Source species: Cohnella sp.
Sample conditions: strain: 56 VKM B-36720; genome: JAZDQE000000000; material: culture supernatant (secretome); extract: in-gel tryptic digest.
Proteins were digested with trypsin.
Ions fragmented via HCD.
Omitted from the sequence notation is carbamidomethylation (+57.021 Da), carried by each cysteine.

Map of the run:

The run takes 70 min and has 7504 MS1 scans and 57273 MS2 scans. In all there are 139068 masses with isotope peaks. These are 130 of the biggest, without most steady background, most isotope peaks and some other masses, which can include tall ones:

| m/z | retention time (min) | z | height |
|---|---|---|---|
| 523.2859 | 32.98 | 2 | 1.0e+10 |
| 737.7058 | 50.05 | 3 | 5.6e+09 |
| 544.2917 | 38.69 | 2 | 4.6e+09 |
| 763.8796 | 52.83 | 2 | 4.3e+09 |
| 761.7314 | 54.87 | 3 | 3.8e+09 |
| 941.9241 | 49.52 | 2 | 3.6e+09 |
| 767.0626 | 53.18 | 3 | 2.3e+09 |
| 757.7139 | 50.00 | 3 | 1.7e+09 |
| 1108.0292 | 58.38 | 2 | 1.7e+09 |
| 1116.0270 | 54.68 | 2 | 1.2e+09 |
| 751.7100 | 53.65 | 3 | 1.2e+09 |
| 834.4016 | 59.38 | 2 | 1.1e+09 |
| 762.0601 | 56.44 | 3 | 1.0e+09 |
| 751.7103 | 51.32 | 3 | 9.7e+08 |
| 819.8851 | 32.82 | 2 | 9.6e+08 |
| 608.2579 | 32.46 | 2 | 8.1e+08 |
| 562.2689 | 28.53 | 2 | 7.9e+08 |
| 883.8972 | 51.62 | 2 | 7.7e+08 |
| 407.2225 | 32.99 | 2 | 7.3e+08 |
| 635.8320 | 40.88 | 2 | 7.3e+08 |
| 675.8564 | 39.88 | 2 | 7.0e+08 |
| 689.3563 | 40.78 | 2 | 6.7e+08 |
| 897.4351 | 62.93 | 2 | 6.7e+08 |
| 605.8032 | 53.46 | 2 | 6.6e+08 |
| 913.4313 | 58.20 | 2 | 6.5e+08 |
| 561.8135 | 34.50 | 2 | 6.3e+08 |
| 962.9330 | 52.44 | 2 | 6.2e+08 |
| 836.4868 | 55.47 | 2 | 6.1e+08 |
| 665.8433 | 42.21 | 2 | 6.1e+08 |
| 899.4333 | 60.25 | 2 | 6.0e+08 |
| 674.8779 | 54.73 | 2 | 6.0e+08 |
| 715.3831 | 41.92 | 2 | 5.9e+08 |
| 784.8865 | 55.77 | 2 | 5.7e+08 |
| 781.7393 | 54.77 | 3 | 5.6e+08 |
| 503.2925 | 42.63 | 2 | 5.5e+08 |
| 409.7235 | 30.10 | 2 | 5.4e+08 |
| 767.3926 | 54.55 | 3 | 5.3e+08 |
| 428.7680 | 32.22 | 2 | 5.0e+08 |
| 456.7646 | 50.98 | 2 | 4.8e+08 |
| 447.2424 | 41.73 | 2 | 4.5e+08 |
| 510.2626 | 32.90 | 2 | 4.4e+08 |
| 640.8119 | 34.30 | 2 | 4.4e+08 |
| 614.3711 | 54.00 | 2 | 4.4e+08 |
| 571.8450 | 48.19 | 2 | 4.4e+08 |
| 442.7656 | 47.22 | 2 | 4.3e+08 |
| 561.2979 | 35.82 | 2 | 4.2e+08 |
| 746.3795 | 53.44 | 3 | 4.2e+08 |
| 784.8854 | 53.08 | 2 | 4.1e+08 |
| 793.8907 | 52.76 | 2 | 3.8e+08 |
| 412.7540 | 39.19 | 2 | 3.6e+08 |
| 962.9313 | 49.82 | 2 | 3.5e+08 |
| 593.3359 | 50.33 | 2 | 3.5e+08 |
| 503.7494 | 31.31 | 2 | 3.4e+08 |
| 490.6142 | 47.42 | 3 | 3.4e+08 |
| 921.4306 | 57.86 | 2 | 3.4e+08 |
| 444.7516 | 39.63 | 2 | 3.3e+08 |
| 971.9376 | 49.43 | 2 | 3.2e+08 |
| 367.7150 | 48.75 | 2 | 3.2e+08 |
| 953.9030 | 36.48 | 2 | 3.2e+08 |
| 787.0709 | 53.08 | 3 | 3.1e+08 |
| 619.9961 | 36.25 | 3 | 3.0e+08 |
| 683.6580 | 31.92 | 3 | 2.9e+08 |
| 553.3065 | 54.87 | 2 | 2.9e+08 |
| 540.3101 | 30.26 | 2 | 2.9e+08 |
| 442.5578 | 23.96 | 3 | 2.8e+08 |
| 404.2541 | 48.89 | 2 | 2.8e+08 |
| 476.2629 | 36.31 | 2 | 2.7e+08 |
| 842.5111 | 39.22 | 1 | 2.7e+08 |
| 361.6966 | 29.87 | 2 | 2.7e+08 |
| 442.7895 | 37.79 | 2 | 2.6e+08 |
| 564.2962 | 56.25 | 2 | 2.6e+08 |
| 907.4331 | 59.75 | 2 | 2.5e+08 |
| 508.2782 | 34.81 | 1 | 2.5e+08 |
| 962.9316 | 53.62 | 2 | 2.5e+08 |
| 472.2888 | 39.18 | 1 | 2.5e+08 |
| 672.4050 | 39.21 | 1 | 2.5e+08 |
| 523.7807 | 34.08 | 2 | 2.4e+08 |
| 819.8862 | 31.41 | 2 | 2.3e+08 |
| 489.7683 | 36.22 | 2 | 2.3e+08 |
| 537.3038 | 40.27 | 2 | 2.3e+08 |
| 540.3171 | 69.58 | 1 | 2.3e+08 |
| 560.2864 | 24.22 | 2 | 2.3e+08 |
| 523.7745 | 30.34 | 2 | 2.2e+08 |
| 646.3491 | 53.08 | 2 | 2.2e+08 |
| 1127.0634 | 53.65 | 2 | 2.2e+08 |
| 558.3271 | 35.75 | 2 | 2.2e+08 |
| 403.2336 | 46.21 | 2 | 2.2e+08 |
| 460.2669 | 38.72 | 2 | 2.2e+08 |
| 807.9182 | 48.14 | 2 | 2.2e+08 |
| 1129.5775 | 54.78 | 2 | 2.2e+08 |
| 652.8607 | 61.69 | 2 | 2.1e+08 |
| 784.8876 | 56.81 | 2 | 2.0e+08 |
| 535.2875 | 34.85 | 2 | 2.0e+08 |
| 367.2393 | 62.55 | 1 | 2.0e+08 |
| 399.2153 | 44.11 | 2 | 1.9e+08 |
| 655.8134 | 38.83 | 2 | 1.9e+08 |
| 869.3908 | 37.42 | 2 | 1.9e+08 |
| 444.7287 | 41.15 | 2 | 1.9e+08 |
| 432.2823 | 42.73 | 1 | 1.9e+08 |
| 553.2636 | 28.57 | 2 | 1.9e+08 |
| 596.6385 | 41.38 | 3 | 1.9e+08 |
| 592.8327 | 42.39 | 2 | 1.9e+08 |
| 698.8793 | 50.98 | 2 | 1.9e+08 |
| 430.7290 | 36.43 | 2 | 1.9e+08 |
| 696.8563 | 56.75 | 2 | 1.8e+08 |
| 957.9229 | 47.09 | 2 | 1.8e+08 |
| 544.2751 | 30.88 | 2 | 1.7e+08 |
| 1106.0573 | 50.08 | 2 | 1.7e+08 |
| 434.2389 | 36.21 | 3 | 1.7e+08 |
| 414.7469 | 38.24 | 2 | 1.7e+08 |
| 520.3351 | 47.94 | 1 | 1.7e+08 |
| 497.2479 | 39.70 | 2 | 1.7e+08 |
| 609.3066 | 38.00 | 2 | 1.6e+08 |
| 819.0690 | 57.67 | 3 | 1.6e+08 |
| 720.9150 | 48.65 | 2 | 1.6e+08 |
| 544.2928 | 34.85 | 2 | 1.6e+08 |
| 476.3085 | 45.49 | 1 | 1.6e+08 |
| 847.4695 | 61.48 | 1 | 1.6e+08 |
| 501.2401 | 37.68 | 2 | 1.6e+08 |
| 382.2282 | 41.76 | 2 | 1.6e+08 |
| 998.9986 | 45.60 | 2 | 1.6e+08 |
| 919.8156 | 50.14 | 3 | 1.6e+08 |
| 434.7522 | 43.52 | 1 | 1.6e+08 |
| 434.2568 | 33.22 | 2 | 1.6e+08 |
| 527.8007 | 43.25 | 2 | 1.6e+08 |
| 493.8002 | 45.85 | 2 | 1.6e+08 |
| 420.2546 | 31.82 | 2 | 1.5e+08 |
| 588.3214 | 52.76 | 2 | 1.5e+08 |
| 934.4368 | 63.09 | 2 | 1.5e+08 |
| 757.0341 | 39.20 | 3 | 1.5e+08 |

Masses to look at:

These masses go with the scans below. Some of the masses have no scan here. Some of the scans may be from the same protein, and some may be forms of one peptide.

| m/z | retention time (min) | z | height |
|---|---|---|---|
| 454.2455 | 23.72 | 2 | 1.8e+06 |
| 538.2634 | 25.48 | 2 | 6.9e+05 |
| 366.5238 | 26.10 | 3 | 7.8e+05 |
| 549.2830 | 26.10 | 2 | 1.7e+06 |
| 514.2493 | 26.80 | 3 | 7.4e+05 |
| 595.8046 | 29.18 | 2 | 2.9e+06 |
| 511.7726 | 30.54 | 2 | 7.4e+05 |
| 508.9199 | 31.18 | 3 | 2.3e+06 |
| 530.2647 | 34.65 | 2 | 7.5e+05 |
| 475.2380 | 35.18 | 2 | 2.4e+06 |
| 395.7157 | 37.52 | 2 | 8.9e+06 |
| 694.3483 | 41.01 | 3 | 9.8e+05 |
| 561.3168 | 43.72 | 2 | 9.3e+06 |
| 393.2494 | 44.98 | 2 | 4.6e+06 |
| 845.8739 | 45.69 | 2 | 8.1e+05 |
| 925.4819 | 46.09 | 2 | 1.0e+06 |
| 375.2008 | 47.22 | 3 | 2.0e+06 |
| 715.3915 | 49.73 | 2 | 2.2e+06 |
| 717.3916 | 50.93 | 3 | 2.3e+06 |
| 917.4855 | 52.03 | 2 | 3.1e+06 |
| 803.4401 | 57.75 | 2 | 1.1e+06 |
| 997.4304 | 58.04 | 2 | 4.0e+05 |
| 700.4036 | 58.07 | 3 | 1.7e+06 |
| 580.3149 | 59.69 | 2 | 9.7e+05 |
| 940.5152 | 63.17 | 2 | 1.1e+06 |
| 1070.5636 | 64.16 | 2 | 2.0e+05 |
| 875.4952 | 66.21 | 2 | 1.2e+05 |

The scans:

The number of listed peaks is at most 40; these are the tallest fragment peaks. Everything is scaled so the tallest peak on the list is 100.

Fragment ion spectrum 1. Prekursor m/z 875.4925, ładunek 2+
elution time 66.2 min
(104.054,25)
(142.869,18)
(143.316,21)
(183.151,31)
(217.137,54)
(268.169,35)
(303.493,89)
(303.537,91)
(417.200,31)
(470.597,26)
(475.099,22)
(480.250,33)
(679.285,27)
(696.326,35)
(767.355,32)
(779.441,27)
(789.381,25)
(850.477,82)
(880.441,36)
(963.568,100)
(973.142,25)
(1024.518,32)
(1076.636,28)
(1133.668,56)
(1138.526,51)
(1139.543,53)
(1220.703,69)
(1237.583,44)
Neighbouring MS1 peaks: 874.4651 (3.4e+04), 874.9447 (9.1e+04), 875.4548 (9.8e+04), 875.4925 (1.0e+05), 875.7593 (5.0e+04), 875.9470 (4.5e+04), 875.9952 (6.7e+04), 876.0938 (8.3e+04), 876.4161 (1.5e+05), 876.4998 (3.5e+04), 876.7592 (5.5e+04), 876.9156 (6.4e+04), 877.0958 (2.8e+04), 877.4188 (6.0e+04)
Candidate: ITDSLSGLIASAYILGR
P(correct): 90%
Peaks accounted for: y9 = 963.568 | y8 = 850.477 | y12 = 1220.703 | y11 = 1133.668 | b4 = 417.200 | y10 = 1076.636 | y7 = 779.441

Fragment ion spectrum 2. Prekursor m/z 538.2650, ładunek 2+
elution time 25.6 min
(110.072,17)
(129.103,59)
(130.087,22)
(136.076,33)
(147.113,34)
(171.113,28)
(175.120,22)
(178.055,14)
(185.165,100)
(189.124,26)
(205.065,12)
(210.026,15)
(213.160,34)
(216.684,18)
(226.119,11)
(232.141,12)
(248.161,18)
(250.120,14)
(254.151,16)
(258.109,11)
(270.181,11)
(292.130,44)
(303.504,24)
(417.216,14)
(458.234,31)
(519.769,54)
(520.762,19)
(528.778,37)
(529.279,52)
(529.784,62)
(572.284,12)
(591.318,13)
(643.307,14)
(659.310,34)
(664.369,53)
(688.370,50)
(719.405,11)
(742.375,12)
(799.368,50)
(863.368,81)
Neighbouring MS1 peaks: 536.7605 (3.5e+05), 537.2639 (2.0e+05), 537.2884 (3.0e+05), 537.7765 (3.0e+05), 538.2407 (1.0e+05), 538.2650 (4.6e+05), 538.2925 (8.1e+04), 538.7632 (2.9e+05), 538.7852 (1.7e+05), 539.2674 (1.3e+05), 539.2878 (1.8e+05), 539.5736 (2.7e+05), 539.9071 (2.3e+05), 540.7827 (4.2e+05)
Candidate: LVGM(+15.99)SNPEGR
P(correct): 99%
Peaks accounted for: a2 = 185.165 | y8 = 863.368 | y8-64 = 799.368 | b2 = 213.160 | y6 = 659.310 | y4 = 458.234 | y1 = 175.120 | b4 = 417.216 | y2 = 232.141 | y5 = 572.284 | b3 = 270.181

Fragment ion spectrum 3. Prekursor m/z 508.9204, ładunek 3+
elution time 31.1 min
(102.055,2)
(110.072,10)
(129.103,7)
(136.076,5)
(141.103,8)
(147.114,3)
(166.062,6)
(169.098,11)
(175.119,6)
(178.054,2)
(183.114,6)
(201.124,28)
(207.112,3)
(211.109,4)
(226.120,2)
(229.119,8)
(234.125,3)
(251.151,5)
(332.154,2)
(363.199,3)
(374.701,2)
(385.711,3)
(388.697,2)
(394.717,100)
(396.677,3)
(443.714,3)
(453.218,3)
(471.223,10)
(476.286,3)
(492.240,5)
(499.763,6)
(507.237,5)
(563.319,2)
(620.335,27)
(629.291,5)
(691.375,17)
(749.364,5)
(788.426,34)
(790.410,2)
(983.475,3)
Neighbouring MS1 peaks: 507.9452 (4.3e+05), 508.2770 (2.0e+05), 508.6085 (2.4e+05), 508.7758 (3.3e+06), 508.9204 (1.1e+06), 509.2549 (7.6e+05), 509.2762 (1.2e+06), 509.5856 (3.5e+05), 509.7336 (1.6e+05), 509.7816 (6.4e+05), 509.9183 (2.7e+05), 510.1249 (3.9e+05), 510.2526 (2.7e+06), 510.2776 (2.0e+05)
Candidate: IHQYPHELSGGMR
P(correct): 99%
Peaks accounted for: immonium H = 110.072 | y12^3 = 471.223 | y1 = 175.119 | y7 = 749.364 | immonium Y = 136.076 | y5 = 507.237 | b2 = 251.151 | y11-17^2 = 629.291 | y9^2 = 492.240 | y8^2 = 443.714 | b7^2 = 453.218 | y9 = 983.475 | immonium E = 102.055 | b6^2 = 388.697

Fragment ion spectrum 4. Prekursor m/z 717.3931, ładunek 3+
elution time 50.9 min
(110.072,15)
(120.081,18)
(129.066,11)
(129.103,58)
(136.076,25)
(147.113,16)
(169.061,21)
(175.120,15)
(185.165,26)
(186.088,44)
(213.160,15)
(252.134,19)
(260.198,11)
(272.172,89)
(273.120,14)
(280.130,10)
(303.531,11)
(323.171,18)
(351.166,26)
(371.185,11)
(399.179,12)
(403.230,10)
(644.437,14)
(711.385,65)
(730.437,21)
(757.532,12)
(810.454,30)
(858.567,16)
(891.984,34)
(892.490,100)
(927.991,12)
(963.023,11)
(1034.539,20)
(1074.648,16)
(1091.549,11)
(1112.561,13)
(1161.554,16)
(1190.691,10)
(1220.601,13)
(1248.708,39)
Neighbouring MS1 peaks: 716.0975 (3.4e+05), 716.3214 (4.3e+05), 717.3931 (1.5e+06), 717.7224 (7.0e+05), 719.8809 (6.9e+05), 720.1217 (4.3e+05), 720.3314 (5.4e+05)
Candidate: QPAAYCGIVGLKPTYGLVSR
P(correct): 90%
Peaks accounted for: y8 = 892.490 | precursor-18^3 = 711.385 | y16^2 = 891.984 | y15^2 = 810.454 | b4-17 = 351.166 | immonium Y = 136.076 | y14^2 = 730.437 | y1 = 175.120 | b11-18 = 1112.561 | y18^2 = 963.023 | y11 = 1190.691 | b3-17 = 280.130

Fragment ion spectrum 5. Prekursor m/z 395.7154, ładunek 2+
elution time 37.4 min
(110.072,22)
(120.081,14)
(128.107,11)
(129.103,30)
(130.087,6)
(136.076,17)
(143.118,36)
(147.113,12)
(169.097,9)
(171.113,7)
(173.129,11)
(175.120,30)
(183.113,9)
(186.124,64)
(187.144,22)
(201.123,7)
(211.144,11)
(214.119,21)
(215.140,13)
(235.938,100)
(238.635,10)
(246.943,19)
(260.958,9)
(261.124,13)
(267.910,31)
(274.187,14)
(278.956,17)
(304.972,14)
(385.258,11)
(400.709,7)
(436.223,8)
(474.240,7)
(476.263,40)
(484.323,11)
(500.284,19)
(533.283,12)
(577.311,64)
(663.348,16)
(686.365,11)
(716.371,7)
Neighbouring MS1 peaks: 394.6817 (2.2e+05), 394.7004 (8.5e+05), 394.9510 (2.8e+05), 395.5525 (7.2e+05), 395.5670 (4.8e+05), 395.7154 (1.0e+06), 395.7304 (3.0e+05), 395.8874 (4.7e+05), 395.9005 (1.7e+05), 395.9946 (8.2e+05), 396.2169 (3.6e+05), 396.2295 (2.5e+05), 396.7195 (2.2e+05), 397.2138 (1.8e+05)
Candidate: NVTPFGR
P(correct): 75%
Peaks accounted for: a2 = 186.124 | y5 = 577.311 | y4 = 476.263 | y1 = 175.120 | b2 = 214.119 | immonium F = 120.081 | y4^2 = 238.635

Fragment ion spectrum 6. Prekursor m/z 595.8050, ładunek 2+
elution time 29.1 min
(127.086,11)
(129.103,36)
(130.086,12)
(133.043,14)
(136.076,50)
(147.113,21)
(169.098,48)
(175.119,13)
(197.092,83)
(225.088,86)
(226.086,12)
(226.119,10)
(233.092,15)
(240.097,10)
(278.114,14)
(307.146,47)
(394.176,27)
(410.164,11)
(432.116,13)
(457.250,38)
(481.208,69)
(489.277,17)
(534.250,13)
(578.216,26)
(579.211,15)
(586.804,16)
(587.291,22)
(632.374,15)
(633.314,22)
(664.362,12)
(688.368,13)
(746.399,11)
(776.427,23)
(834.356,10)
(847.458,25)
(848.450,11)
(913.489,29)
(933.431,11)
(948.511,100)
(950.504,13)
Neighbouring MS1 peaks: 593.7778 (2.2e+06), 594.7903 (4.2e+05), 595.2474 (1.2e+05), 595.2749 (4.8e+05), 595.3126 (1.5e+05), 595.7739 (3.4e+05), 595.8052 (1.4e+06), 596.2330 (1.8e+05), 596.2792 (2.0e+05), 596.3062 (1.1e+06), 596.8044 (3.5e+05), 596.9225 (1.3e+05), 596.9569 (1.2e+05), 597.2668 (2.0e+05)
Candidate: unidentified

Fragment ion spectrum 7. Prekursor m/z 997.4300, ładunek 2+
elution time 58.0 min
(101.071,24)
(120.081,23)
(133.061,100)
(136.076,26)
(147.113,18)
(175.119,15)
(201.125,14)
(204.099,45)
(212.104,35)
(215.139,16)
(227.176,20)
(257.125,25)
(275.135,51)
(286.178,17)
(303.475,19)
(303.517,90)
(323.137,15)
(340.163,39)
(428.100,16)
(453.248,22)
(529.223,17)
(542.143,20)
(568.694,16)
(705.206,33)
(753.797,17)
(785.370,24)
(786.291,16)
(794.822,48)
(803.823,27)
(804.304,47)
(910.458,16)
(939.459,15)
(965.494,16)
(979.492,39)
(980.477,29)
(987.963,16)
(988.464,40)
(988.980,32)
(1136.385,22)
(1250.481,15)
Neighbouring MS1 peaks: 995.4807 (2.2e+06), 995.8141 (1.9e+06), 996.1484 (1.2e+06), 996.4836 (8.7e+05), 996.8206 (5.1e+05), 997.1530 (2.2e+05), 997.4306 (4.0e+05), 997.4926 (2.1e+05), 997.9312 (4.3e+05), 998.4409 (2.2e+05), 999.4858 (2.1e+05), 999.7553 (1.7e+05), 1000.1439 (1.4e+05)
Candidate: unknown

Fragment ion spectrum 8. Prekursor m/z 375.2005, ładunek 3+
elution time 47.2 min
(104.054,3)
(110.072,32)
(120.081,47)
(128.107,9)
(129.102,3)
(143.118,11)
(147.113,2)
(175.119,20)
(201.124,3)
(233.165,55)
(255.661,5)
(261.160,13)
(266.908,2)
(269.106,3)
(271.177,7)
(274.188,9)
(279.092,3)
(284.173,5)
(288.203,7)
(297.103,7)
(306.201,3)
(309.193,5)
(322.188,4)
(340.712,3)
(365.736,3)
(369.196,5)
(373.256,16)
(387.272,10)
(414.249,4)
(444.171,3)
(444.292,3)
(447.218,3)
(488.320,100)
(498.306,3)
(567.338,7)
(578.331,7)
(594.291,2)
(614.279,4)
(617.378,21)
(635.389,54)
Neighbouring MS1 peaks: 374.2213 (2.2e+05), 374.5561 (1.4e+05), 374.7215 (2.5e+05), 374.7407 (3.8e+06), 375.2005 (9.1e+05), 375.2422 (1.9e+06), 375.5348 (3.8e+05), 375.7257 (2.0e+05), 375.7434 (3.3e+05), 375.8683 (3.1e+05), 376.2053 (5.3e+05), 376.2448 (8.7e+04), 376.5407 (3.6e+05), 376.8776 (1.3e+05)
Candidate: (+27.99)-MHFLGHVVR
P(correct): 80%
Peaks accounted for: immonium F = 120.081 | immonium H = 110.072 | y1 = 175.119 | y3 = 373.256 | y2 = 274.188 | y5 = 567.338 | b2 = 297.103 | y4^2 = 255.661 | precursor-18^3 = 369.196 | y5^2 = 284.173 | y8^3 = 322.188 | y7^2 = 414.249 | b5 = 614.279 | b3 = 444.171 | y6^2 = 340.712 | a2 = 269.106 | immonium M = 104.054 | b2-18 = 279.092

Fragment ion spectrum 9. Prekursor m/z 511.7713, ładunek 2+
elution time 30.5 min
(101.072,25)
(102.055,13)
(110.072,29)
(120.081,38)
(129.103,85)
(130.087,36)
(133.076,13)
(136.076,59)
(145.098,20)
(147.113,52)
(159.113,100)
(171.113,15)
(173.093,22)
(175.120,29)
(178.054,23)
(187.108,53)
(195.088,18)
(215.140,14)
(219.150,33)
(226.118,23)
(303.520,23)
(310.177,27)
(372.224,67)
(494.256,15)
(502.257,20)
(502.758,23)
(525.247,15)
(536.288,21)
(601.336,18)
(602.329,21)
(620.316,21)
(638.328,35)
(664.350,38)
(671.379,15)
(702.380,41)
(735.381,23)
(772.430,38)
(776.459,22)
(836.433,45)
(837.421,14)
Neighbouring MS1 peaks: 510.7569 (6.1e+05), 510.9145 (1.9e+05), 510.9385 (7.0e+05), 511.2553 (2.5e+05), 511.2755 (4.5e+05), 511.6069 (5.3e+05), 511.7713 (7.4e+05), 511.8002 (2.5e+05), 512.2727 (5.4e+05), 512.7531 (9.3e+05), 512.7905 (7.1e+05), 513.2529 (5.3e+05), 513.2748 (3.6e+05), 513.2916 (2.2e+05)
Candidate: SVTAQTLM(+15.99)R
P(correct): 95%
Peaks accounted for: a2 = 159.113 | b2 = 187.108 | y7 = 836.433 | y7-64 = 772.430 | y5 = 664.350 | y1 = 175.120 | immonium Q = 101.072 | precursor-18^2 = 502.758 | y6 = 735.381 | y4 = 536.288

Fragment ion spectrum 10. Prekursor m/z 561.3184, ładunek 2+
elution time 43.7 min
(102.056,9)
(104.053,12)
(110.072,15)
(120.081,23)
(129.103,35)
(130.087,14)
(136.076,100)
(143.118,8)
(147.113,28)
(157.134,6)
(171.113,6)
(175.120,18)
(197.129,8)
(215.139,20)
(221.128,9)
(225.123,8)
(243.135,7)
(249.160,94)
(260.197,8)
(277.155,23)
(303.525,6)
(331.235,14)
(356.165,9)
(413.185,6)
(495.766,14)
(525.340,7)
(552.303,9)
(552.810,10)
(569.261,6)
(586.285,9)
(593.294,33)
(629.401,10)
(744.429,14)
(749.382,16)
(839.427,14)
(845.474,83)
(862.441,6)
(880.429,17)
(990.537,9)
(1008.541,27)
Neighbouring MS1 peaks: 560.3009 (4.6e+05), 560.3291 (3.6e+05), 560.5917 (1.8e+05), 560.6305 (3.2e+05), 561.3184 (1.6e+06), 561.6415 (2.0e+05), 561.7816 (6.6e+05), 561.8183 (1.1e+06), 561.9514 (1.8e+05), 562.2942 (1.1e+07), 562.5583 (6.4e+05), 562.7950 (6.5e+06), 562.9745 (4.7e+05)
Candidate: no peptide assigned

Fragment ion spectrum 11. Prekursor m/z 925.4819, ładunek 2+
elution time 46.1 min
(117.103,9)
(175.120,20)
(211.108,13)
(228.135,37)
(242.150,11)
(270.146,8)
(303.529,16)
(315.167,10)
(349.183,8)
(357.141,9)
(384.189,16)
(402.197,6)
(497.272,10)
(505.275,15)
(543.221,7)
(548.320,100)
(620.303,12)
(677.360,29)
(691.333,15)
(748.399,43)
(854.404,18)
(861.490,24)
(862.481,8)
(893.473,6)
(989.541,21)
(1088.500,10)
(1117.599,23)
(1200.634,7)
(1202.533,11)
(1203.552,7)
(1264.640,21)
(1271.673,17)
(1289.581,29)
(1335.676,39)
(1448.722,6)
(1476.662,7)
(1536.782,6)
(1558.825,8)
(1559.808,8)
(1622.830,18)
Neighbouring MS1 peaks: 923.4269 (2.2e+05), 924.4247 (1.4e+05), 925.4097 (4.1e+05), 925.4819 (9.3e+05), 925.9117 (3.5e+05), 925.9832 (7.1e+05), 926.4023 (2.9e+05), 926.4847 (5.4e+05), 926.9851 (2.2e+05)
Candidate: VQSSIAM(+15.99)QQIAEPYIR
P(correct): 99%
Peaks accounted for: y4 = 548.320 | y6 = 748.399 | y11 = 1335.676 | b2 = 228.135 | y5 = 677.360 | y7 = 861.490 | y9 = 1117.599 | y10 = 1264.640 | y8 = 989.541 | y1 = 175.120 | y14 = 1622.830 | y11-64 = 1271.673 | b4-18 = 384.189 | b2-17 = 211.108 | internal QI = 242.150 | b3 = 315.167 | b5-18 = 497.272 | y14-64 = 1558.825 | y10-64 = 1200.634 | b4 = 402.197

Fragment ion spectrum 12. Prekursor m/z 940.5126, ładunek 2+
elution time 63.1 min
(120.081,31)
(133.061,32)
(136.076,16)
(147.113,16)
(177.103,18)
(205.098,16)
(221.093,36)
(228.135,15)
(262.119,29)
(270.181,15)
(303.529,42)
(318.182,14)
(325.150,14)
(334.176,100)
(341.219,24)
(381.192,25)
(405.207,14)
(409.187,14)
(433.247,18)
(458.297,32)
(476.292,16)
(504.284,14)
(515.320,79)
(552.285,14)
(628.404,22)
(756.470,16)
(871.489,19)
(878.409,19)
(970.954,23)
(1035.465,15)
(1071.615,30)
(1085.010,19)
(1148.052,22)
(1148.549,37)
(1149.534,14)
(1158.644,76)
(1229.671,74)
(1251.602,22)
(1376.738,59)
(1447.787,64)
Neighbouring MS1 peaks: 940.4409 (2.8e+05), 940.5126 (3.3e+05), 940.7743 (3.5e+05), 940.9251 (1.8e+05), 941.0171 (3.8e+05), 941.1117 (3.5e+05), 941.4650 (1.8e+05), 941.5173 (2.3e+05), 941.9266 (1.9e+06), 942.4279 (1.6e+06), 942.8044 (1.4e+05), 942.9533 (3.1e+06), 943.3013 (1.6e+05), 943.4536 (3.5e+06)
Candidate: YGLVAFASSLDQIGPLTK
P(correct): 99%
Peaks accounted for: b3 = 334.176 | y5 = 515.320 | y11 = 1158.644 | y12 = 1229.671 | y14 = 1447.787 | y13 = 1376.738 | b2 = 221.093 | y4 = 458.297 | immonium F = 120.081 | y10 = 1071.615 | internal GLVA = 341.219 | y6 = 628.404 | y8 = 871.489 | b4 = 433.247 | y1 = 147.113 | y7 = 756.470 | immonium Y = 136.076 | internal GLV = 270.181 | internal VAF = 318.182 | b5 = 504.284

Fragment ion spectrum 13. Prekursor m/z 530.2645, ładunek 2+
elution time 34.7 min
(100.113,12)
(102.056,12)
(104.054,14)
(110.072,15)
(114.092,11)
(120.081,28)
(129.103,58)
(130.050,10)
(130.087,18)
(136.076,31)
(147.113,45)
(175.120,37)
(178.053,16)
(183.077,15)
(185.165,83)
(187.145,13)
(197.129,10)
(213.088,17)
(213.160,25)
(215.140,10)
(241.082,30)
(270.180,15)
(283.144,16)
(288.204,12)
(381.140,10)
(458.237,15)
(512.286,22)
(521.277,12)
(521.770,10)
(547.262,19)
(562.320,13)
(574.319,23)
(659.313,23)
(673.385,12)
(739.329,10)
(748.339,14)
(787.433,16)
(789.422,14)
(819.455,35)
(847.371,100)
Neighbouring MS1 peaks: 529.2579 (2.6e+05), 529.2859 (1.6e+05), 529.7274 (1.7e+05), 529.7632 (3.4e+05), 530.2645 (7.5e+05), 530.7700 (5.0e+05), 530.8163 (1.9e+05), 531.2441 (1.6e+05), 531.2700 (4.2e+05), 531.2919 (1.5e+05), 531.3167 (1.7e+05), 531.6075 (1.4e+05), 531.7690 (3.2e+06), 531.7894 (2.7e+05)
Relative to scan 2, this peptide measures about 16.00 Da lighter. Shared peaks include that scan's b2, b3, y1, y4 and y6. Shifted by that mass: scan 2's y8 to 847.371.
Candidate: LVGMSNPEGR
P(correct): 90%
Peaks accounted for: y8 = 847.371 | a2 = 185.165 | y1 = 175.120 | b2 = 213.160 | y6 = 659.313 | y4 = 458.237 | b3 = 270.180 | immonium M = 104.054 | immonium E = 102.056

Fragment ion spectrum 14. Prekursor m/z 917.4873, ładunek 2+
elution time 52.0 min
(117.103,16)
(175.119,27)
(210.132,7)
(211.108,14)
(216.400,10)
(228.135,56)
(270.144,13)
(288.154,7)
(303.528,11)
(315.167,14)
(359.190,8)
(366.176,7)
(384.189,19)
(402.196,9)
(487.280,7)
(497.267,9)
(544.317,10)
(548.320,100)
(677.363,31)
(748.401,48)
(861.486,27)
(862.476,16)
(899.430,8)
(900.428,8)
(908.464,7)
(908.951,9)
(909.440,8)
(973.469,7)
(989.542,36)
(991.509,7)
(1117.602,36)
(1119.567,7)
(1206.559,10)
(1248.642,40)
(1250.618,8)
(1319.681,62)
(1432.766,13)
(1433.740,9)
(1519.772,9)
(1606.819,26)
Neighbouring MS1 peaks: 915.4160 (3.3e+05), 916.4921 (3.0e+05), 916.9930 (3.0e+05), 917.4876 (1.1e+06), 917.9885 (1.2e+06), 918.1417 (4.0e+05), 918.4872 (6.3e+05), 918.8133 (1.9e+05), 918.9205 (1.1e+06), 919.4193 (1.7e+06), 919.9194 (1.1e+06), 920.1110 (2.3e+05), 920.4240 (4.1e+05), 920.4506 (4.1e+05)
Relative to scan 11, this peptide measures about 15.99 Da lighter. Recurring here: that scan's b4, y1, y4, y5, y6, y7, y8 and y9. Moved by the same mass: that scan's y10 to 1248.642, y11 to 1319.681, y14 to 1606.819.
Candidate: VQSSIAMQQIAEPYIR
P(correct): 99%
Peaks accounted for: y4 = 548.320 | y11 = 1319.681 | b2 = 228.135 | y6 = 748.401 | y10 = 1248.642 | y8 = 989.542 | y9 = 1117.602 | y5 = 677.363 | y7 = 861.486 | y1 = 175.119 | y14 = 1606.819 | b4-18 = 384.189 | b2-17 = 211.108 | b3 = 315.167 | internal SSI-18 = 270.144 | y12 = 1432.766 | b5-18 = 497.267 | b4 = 402.196 | internal SSIA = 359.190 | internal SSI = 288.154

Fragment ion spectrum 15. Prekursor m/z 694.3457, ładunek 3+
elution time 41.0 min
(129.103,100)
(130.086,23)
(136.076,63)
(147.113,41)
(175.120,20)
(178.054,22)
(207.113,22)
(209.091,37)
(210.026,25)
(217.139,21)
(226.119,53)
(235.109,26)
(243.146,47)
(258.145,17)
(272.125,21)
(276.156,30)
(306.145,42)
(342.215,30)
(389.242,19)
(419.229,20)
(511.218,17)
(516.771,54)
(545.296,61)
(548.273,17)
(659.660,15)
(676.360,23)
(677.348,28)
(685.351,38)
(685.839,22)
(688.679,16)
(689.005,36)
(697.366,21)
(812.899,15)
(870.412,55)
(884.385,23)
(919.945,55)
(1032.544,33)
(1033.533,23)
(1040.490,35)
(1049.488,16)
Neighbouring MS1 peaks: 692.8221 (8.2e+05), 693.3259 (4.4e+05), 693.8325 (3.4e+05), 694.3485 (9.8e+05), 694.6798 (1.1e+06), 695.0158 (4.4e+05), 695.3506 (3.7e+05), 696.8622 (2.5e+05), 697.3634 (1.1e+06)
Candidate: NKVDGVYSADPFKDPTAEK
P(correct): 90%
Peaks accounted for: y1-18 = 129.103 | immonium Y = 136.076 | y5 = 545.296 | y17^2 = 919.945 | y16^2 = 870.412 | y9^2 = 516.771 | b2-17 = 226.119 | b2 = 243.146 | y1 = 147.113 | y9 = 1032.544 | y2 = 276.156 | b3 = 342.215 | y1-17 = 130.086 | internal VDG = 272.125 | y2-18 = 258.145 | b10 = 1049.488 | y15^2 = 812.899

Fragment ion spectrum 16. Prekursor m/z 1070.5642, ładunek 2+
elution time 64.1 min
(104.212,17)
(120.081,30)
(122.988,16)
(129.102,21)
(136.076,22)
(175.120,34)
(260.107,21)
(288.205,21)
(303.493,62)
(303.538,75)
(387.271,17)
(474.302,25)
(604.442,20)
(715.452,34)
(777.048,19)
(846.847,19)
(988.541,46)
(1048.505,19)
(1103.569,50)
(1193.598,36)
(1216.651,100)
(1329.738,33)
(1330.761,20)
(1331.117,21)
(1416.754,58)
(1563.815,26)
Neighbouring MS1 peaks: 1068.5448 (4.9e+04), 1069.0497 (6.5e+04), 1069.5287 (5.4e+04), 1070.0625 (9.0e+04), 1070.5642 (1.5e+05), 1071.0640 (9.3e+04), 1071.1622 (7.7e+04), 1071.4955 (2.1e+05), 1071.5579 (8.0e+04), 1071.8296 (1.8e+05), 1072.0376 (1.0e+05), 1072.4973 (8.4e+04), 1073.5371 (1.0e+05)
Candidate: IGFGSNFSILDSADQLSVIR selected as M+1
P(correct): 98%
Peaks accounted for: y11 = 1216.651 | y13 = 1416.754 | y10 = 1103.569 | y9 = 988.541 | y1 = 175.120 | y6 = 715.452 | y12 = 1329.738 | immonium F = 120.081 | y4 = 474.302 | y2 = 288.205 | y3 = 387.271

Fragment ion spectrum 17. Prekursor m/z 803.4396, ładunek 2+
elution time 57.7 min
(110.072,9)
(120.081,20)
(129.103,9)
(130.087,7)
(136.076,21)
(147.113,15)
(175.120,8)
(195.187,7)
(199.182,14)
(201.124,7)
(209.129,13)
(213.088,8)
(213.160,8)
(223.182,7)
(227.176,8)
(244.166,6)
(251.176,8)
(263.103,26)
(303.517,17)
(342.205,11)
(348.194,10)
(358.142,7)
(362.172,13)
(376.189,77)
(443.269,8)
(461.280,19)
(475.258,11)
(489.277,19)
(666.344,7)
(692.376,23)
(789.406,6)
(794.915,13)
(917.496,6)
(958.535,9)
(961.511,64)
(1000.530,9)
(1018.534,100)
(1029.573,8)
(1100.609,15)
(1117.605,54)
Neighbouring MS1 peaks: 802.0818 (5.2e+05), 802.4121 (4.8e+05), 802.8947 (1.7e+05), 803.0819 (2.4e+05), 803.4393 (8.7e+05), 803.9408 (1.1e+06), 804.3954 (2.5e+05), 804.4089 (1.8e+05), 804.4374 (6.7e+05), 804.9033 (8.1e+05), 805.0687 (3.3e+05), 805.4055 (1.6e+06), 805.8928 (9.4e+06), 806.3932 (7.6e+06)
Candidate: FDLIVGPTAPTTAFR
P(correct): 99%
Peaks accounted for: y10 = 1018.534 | b3 = 376.189 | y9 = 961.511 | y11 = 1117.605 | b2 = 263.103 | y6 = 692.376 | immonium F = 120.081 | a4 = 461.280 | b4 = 489.277 | internal LI-28 = 199.182 | precursor-17^2 = 794.915 | internal DLI = 342.205 | a3 = 348.194 | y10-18 = 1000.530 | y1 = 175.120 | internal IV = 213.160 | internal LI = 227.176

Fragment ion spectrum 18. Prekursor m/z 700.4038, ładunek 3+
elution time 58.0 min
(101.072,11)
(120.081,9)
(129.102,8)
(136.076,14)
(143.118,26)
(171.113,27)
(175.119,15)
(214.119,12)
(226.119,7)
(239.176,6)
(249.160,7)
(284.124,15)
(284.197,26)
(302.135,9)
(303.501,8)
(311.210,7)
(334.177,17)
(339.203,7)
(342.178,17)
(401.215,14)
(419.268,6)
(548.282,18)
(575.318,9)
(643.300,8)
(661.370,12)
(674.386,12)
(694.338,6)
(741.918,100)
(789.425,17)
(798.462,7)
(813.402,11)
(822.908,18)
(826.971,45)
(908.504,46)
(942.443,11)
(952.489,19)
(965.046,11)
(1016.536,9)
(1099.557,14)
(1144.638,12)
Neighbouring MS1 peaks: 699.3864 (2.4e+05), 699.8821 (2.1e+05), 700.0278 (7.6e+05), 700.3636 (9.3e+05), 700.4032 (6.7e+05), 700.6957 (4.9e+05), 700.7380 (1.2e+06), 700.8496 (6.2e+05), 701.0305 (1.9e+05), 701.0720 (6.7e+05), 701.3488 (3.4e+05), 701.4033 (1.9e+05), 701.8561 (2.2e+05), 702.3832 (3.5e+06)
Candidate: no confident match

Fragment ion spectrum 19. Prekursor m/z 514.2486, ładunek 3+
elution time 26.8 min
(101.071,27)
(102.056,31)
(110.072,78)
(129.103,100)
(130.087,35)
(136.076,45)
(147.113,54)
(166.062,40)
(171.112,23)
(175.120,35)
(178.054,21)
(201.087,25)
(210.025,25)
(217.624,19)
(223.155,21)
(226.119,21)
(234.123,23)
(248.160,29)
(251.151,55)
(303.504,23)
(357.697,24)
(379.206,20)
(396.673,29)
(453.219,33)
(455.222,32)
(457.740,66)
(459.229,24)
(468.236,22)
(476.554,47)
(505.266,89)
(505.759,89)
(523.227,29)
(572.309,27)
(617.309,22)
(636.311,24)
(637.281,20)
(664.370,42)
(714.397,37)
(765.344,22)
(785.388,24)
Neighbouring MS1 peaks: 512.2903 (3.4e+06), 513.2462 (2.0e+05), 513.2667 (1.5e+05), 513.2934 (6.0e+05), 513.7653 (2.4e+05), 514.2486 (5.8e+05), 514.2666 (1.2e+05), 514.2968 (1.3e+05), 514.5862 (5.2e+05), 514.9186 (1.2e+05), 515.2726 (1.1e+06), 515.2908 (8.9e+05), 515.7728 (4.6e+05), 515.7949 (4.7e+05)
Compared with scan 3, this peptide measures about 15.98 Da heavier. Recurring here: that scan's b2, b7^2 and y1. Shifted by that mass, divided by the ion's charge: scan 3's y5 to 523.227, y7 to 765.344, y12^3 to 476.554.
Candidate: IHQYPHELSGGM(+15.99)R
P(correct): 99%
Peaks accounted for: immonium H = 110.072 | b2 = 251.151 | y12^3 = 476.554 | immonium Y = 136.076 | y1 = 175.120 | b7^2 = 453.219 | immonium E = 102.056 | y5 = 523.227 | immonium Q = 101.071 | y6-64 = 572.309 | y5-64 = 459.229 | y6 = 636.311 | y7 = 765.344 | a2 = 223.155 | b3 = 379.206 | y11-17^2 = 637.281

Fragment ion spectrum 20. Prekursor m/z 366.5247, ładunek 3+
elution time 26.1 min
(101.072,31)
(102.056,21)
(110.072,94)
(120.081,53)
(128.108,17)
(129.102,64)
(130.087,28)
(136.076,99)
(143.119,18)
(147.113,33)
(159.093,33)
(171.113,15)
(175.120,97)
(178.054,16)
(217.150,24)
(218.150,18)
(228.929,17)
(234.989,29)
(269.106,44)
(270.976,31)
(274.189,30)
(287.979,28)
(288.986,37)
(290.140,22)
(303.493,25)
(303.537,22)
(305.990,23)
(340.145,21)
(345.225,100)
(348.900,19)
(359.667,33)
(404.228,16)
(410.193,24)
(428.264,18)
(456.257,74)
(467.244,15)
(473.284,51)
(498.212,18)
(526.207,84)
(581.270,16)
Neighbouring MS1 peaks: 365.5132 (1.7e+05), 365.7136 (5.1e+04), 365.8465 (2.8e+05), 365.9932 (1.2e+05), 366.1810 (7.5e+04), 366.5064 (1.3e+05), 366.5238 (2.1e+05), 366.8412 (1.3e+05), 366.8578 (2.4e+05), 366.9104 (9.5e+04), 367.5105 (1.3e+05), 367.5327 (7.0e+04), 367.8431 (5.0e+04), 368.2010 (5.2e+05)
Candidate: MHAGEVQAVR
P(correct): 98%
Peaks accounted for: y3 = 345.225 | y1 = 175.120 | immonium H = 110.072 | b5 = 526.207 | y4-17 = 456.257 | y4 = 473.284 | b2 = 269.106 | immonium Q = 101.072 | y2 = 274.189 | immonium E = 102.056 | b3 = 340.145 | a5 = 498.212 | internal AV-28 = 143.119 | internal AV = 171.113

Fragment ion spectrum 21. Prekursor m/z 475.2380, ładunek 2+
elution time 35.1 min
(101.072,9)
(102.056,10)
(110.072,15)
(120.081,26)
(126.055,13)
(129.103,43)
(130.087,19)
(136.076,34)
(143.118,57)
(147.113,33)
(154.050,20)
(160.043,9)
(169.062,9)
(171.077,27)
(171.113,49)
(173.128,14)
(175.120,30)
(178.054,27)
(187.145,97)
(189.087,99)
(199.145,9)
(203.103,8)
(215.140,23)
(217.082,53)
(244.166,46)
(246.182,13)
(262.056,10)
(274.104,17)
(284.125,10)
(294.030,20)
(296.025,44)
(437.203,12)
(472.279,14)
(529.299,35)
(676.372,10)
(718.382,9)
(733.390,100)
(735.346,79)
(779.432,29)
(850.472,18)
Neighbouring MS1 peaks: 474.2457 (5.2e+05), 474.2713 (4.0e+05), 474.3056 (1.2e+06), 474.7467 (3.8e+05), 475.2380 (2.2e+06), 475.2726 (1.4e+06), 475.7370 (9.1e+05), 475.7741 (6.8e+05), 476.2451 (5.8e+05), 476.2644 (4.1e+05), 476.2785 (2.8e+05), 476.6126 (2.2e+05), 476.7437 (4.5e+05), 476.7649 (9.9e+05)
Candidate: SEGFGPEVK
P(correct): 99%
Peaks accounted for: y7 = 733.390 | a2 = 189.087 | b2 = 217.082 | y1-18 = 129.103 | y5 = 529.299 | y1 = 147.113 | immonium F = 120.081 | y1-17 = 130.087 | b3 = 274.104 | y4 = 472.279 | y2 = 246.182 | y6 = 676.372 | immonium E = 102.056 | internal GPE = 284.125

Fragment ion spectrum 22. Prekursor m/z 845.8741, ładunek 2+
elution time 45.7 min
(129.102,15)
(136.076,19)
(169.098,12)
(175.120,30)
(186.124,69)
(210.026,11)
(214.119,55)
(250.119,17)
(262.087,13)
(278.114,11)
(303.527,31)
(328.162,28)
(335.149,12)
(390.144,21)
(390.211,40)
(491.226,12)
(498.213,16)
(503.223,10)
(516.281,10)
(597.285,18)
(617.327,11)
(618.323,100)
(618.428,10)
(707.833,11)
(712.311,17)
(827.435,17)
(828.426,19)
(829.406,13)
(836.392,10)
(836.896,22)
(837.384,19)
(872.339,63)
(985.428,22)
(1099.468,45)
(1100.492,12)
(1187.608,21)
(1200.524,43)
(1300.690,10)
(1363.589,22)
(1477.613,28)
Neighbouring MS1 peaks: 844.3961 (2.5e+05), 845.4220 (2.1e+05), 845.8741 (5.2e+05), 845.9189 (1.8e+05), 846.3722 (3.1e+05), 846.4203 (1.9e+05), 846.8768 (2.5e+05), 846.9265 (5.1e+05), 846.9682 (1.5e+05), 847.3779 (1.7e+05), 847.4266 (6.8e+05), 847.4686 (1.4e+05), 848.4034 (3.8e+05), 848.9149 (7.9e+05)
Candidate: NVNYTNICDVYCR
P(correct): 99%
Peaks accounted for: a2 = 186.124 | y6 = 872.339 | b2 = 214.119 | y8 = 1099.468 | y9 = 1200.524 | y1 = 175.120 | b3 = 328.162 | y11 = 1477.613 | y10 = 1363.589 | y7 = 985.428 | immonium Y = 136.076 | y4 = 597.285 | internal NY-28 = 250.119 | y5 = 712.311 | y3 = 498.213 | y2 = 335.149 | b4 = 491.226 | internal NY = 278.114

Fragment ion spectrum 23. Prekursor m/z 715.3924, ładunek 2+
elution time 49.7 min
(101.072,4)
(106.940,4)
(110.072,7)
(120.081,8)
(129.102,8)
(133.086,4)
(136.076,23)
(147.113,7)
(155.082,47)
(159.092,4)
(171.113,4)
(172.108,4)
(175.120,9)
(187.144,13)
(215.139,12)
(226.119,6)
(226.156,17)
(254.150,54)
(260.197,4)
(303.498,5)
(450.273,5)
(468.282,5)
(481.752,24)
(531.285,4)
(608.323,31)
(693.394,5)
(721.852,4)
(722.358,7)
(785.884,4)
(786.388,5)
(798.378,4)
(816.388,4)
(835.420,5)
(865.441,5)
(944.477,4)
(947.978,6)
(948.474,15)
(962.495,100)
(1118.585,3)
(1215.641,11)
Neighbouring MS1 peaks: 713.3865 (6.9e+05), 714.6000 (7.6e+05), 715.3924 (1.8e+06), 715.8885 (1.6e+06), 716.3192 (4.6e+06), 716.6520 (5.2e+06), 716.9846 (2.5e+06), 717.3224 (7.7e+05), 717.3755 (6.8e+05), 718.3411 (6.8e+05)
Candidate: ITPGVPGDNAFTLK
P(correct): 99%
Peaks accounted for: y9 = 962.495 | internal PGV = 254.150 | internal PG = 155.082 | y12^2 = 608.323 | y9^2 = 481.752 | a2 = 187.144 | b2 = 215.139 | y12 = 1215.641 | y1-18 = 129.102 | immonium F = 120.081 | y1 = 147.113 | y8 = 865.441 | y6 = 693.394 | b5 = 468.282 | b5-18 = 450.273 | y9-18 = 944.477 | y2 = 260.197 | y10^2 = 531.285 | y11 = 1118.585

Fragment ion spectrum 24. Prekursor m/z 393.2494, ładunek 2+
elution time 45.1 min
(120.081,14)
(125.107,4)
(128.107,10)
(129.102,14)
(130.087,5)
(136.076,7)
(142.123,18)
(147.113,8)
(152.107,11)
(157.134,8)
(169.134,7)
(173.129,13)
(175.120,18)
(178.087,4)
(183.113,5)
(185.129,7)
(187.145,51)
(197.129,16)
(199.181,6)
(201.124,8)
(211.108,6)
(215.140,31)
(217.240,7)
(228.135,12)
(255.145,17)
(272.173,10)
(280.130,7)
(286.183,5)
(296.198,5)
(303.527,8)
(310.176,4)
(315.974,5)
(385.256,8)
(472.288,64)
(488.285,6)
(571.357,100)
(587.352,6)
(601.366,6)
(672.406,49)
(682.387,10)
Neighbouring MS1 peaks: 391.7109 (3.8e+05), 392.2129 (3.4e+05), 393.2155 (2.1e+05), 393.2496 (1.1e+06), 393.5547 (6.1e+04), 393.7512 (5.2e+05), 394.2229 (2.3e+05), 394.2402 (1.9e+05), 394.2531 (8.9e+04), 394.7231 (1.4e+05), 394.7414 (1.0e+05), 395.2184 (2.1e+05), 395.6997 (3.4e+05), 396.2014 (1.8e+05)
Candidate: LTVSLPR
P(correct): 50%
Not ruled out: ITVSLPR (prob. 50%)
Peaks accounted for (best match): y5 = 571.357 | y4 = 472.288 | a2 = 187.145 | y6 = 672.406 | b2 = 215.140 | y1 = 175.120 | y2-17 = 255.145 | b2-18 = 197.129 | internal TV-28 = 173.129 | y4-17^2 = 228.135 | y2 = 272.173 | y3 = 385.256 | internal TV = 201.124 | b3-18 = 296.198 | y5^2 = 286.183 | internal TV-18 = 183.113

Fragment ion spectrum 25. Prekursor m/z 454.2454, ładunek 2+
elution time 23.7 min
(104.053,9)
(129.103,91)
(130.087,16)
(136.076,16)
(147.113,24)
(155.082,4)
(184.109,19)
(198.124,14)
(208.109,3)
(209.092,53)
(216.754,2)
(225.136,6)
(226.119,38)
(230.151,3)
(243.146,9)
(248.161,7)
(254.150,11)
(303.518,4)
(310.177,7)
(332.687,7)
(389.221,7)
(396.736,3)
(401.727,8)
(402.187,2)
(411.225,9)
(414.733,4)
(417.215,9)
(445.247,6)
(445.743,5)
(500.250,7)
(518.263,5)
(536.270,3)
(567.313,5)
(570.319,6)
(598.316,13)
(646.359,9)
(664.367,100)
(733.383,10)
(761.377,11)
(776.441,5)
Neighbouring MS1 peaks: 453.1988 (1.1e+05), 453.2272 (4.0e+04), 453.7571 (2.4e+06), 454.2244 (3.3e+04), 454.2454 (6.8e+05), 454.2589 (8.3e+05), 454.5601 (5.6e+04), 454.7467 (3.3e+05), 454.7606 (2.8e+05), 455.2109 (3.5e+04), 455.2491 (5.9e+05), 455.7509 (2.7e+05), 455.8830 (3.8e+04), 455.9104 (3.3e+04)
Candidate: MNRPVYK
P(correct): 98%
Peaks accounted for: y1-18 = 129.103 | y1 = 147.113 | immonium Y = 136.076 | y1-17 = 130.087 | b5 = 598.316 | b6 = 761.377 | a6 = 733.383 | immonium M = 104.053 | y2 = 310.177 | a5 = 570.319 | y6 = 776.441

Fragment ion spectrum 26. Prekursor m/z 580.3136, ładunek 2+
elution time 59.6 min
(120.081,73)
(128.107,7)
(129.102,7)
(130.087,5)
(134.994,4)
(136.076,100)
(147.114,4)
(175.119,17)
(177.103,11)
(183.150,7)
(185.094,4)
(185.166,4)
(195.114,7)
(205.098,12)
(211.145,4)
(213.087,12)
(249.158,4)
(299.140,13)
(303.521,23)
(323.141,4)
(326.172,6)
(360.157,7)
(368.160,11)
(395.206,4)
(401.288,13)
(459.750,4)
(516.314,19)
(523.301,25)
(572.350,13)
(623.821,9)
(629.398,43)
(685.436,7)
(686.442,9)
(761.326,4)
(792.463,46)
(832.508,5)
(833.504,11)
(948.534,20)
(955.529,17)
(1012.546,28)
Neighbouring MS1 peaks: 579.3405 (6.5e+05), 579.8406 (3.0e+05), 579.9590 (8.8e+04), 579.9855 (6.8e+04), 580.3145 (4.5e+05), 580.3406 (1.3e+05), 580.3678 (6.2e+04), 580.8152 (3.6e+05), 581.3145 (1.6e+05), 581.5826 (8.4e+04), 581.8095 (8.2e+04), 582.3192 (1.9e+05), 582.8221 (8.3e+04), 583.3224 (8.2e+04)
Candidate: FGYYLDLLR
P(correct): 99%
Peaks accounted for: immonium Y = 136.076 | immonium F = 120.081 | y6 = 792.463 | y5 = 629.398 | y8 = 1012.546 | y4 = 516.314 | y1 = 175.119 | y7 = 955.529 | y3 = 401.288 | b2 = 205.098 | a2 = 177.103 | b3 = 368.160

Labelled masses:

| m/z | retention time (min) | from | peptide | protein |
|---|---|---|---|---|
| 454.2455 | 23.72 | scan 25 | MNRPVYK | pyrH |
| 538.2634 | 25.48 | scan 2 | LVGM(+15.99)SNPEGR | ABC transporter ATP-binding protein (A0ABT6TLD2) |
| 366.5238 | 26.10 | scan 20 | MHAGEVQAVR | ABC transporter ATP-binding protein (A0ABT6TLD2) |
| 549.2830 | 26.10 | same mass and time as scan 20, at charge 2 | MHAGEVQAVR | ABC transporter ATP-binding protein (A0ABT6TLD2) |
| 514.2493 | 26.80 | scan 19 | IHQYPHELSGGM(+15.99)R | ABC transporter ATP-binding protein (A0ABT6TLD2) |
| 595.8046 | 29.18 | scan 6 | not assigned | - |
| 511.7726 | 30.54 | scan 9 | SVTAQTLM(+15.99)R | ABC transporter ATP-binding protein (A0ABT6TLD2) |
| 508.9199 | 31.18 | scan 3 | IHQYPHELSGGMR | ABC transporter ATP-binding protein (A0ABT6TLD2) |
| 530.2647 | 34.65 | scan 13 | LVGMSNPEGR | ABC transporter ATP-binding protein (A0ABT6TLD2) |
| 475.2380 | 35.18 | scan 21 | SEGFGPEVK | gatA |
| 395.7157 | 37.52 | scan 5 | NVTPFGR (uncertain) | Phage holin family protein (A0ABT6TD73), if the peptide is right |
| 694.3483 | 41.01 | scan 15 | NKVDGVYSADPFKDPTAEK | pyrH |
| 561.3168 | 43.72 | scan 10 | not assigned | - |
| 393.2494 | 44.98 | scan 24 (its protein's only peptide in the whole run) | LTVSLPR (I or L uncertain) | Carnitine transport ATP-binding protein OpuCA (A0A3D9KJG8) (rests on one peptide) |
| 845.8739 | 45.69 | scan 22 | NVNYTNICDVYCR | mqnC |
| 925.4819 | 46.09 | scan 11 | VQSSIAM(+15.99)QQIAEPYIR | pyrH |
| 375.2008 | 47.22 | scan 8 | (+27.99)-MHFLGHVVR (uncertain) | Phage holin family protein (A0ABT6TD73), if the peptide is right |
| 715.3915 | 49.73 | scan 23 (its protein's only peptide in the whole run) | ITPGVPGDNAFTLK | Copper resistance protein CopC (A0ABT6TF67) (rests on one peptide) |
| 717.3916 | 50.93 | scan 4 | QPAAYCGIVGLKPTYGLVSR | gatA |
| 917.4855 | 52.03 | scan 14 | VQSSIAMQQIAEPYIR | pyrH |
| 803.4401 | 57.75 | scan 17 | FDLIVGPTAPTTAFR | gatA |
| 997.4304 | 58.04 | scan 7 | not assigned | - |
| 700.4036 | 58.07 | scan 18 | not assigned | - |
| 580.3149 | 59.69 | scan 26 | FGYYLDLLR | mqnC |
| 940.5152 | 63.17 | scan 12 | YGLVAFASSLDQIGPLTK | gatA |
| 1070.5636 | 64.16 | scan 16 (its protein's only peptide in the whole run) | IGFGSNFSILDSADQLSVIR selected as M+1 | pcrA (rests on one peptide) |
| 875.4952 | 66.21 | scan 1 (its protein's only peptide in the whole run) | ITDSLSGLIASAYILGR | MazG-like family protein (A0ABT6TRM4) (rests on one peptide) |

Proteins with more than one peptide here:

- Scans 2, 3, 9, 13, 19 and 20: 4 peptides of ABC transporter ATP-binding protein (KB449_21920, A0ABT6TLD2, Cohnella hashimotonis). These scans cover residues 17-26, 49-57 and 141-163 of its 343 residues.
- Scans 4, 12, 17 and 21: 4 peptides of Glutamyl-tRNA(Gln) amidotransferase subunit A (gatA, A0ABT6TL19, Cohnella hashimotonis). These scans cover residues 179-216, 346-354 and 394-408 of its 483 residues.
- Scans 11, 14, 15 and 25: 3 peptides of Uridylate kinase (pyrH, A0ABT6TH71, Cohnella hashimotonis). These scans cover residues 1-7, 101-116 and 163-181 of its 242 residues.
- Scans 22 and 26: 2 peptides of Cyclic dehypoxanthine futalosine synthase (mqnC, A0ABT6TCV6, Cohnella hashimotonis). These scans cover residues 58-70 and 118-126 of its 378 residues.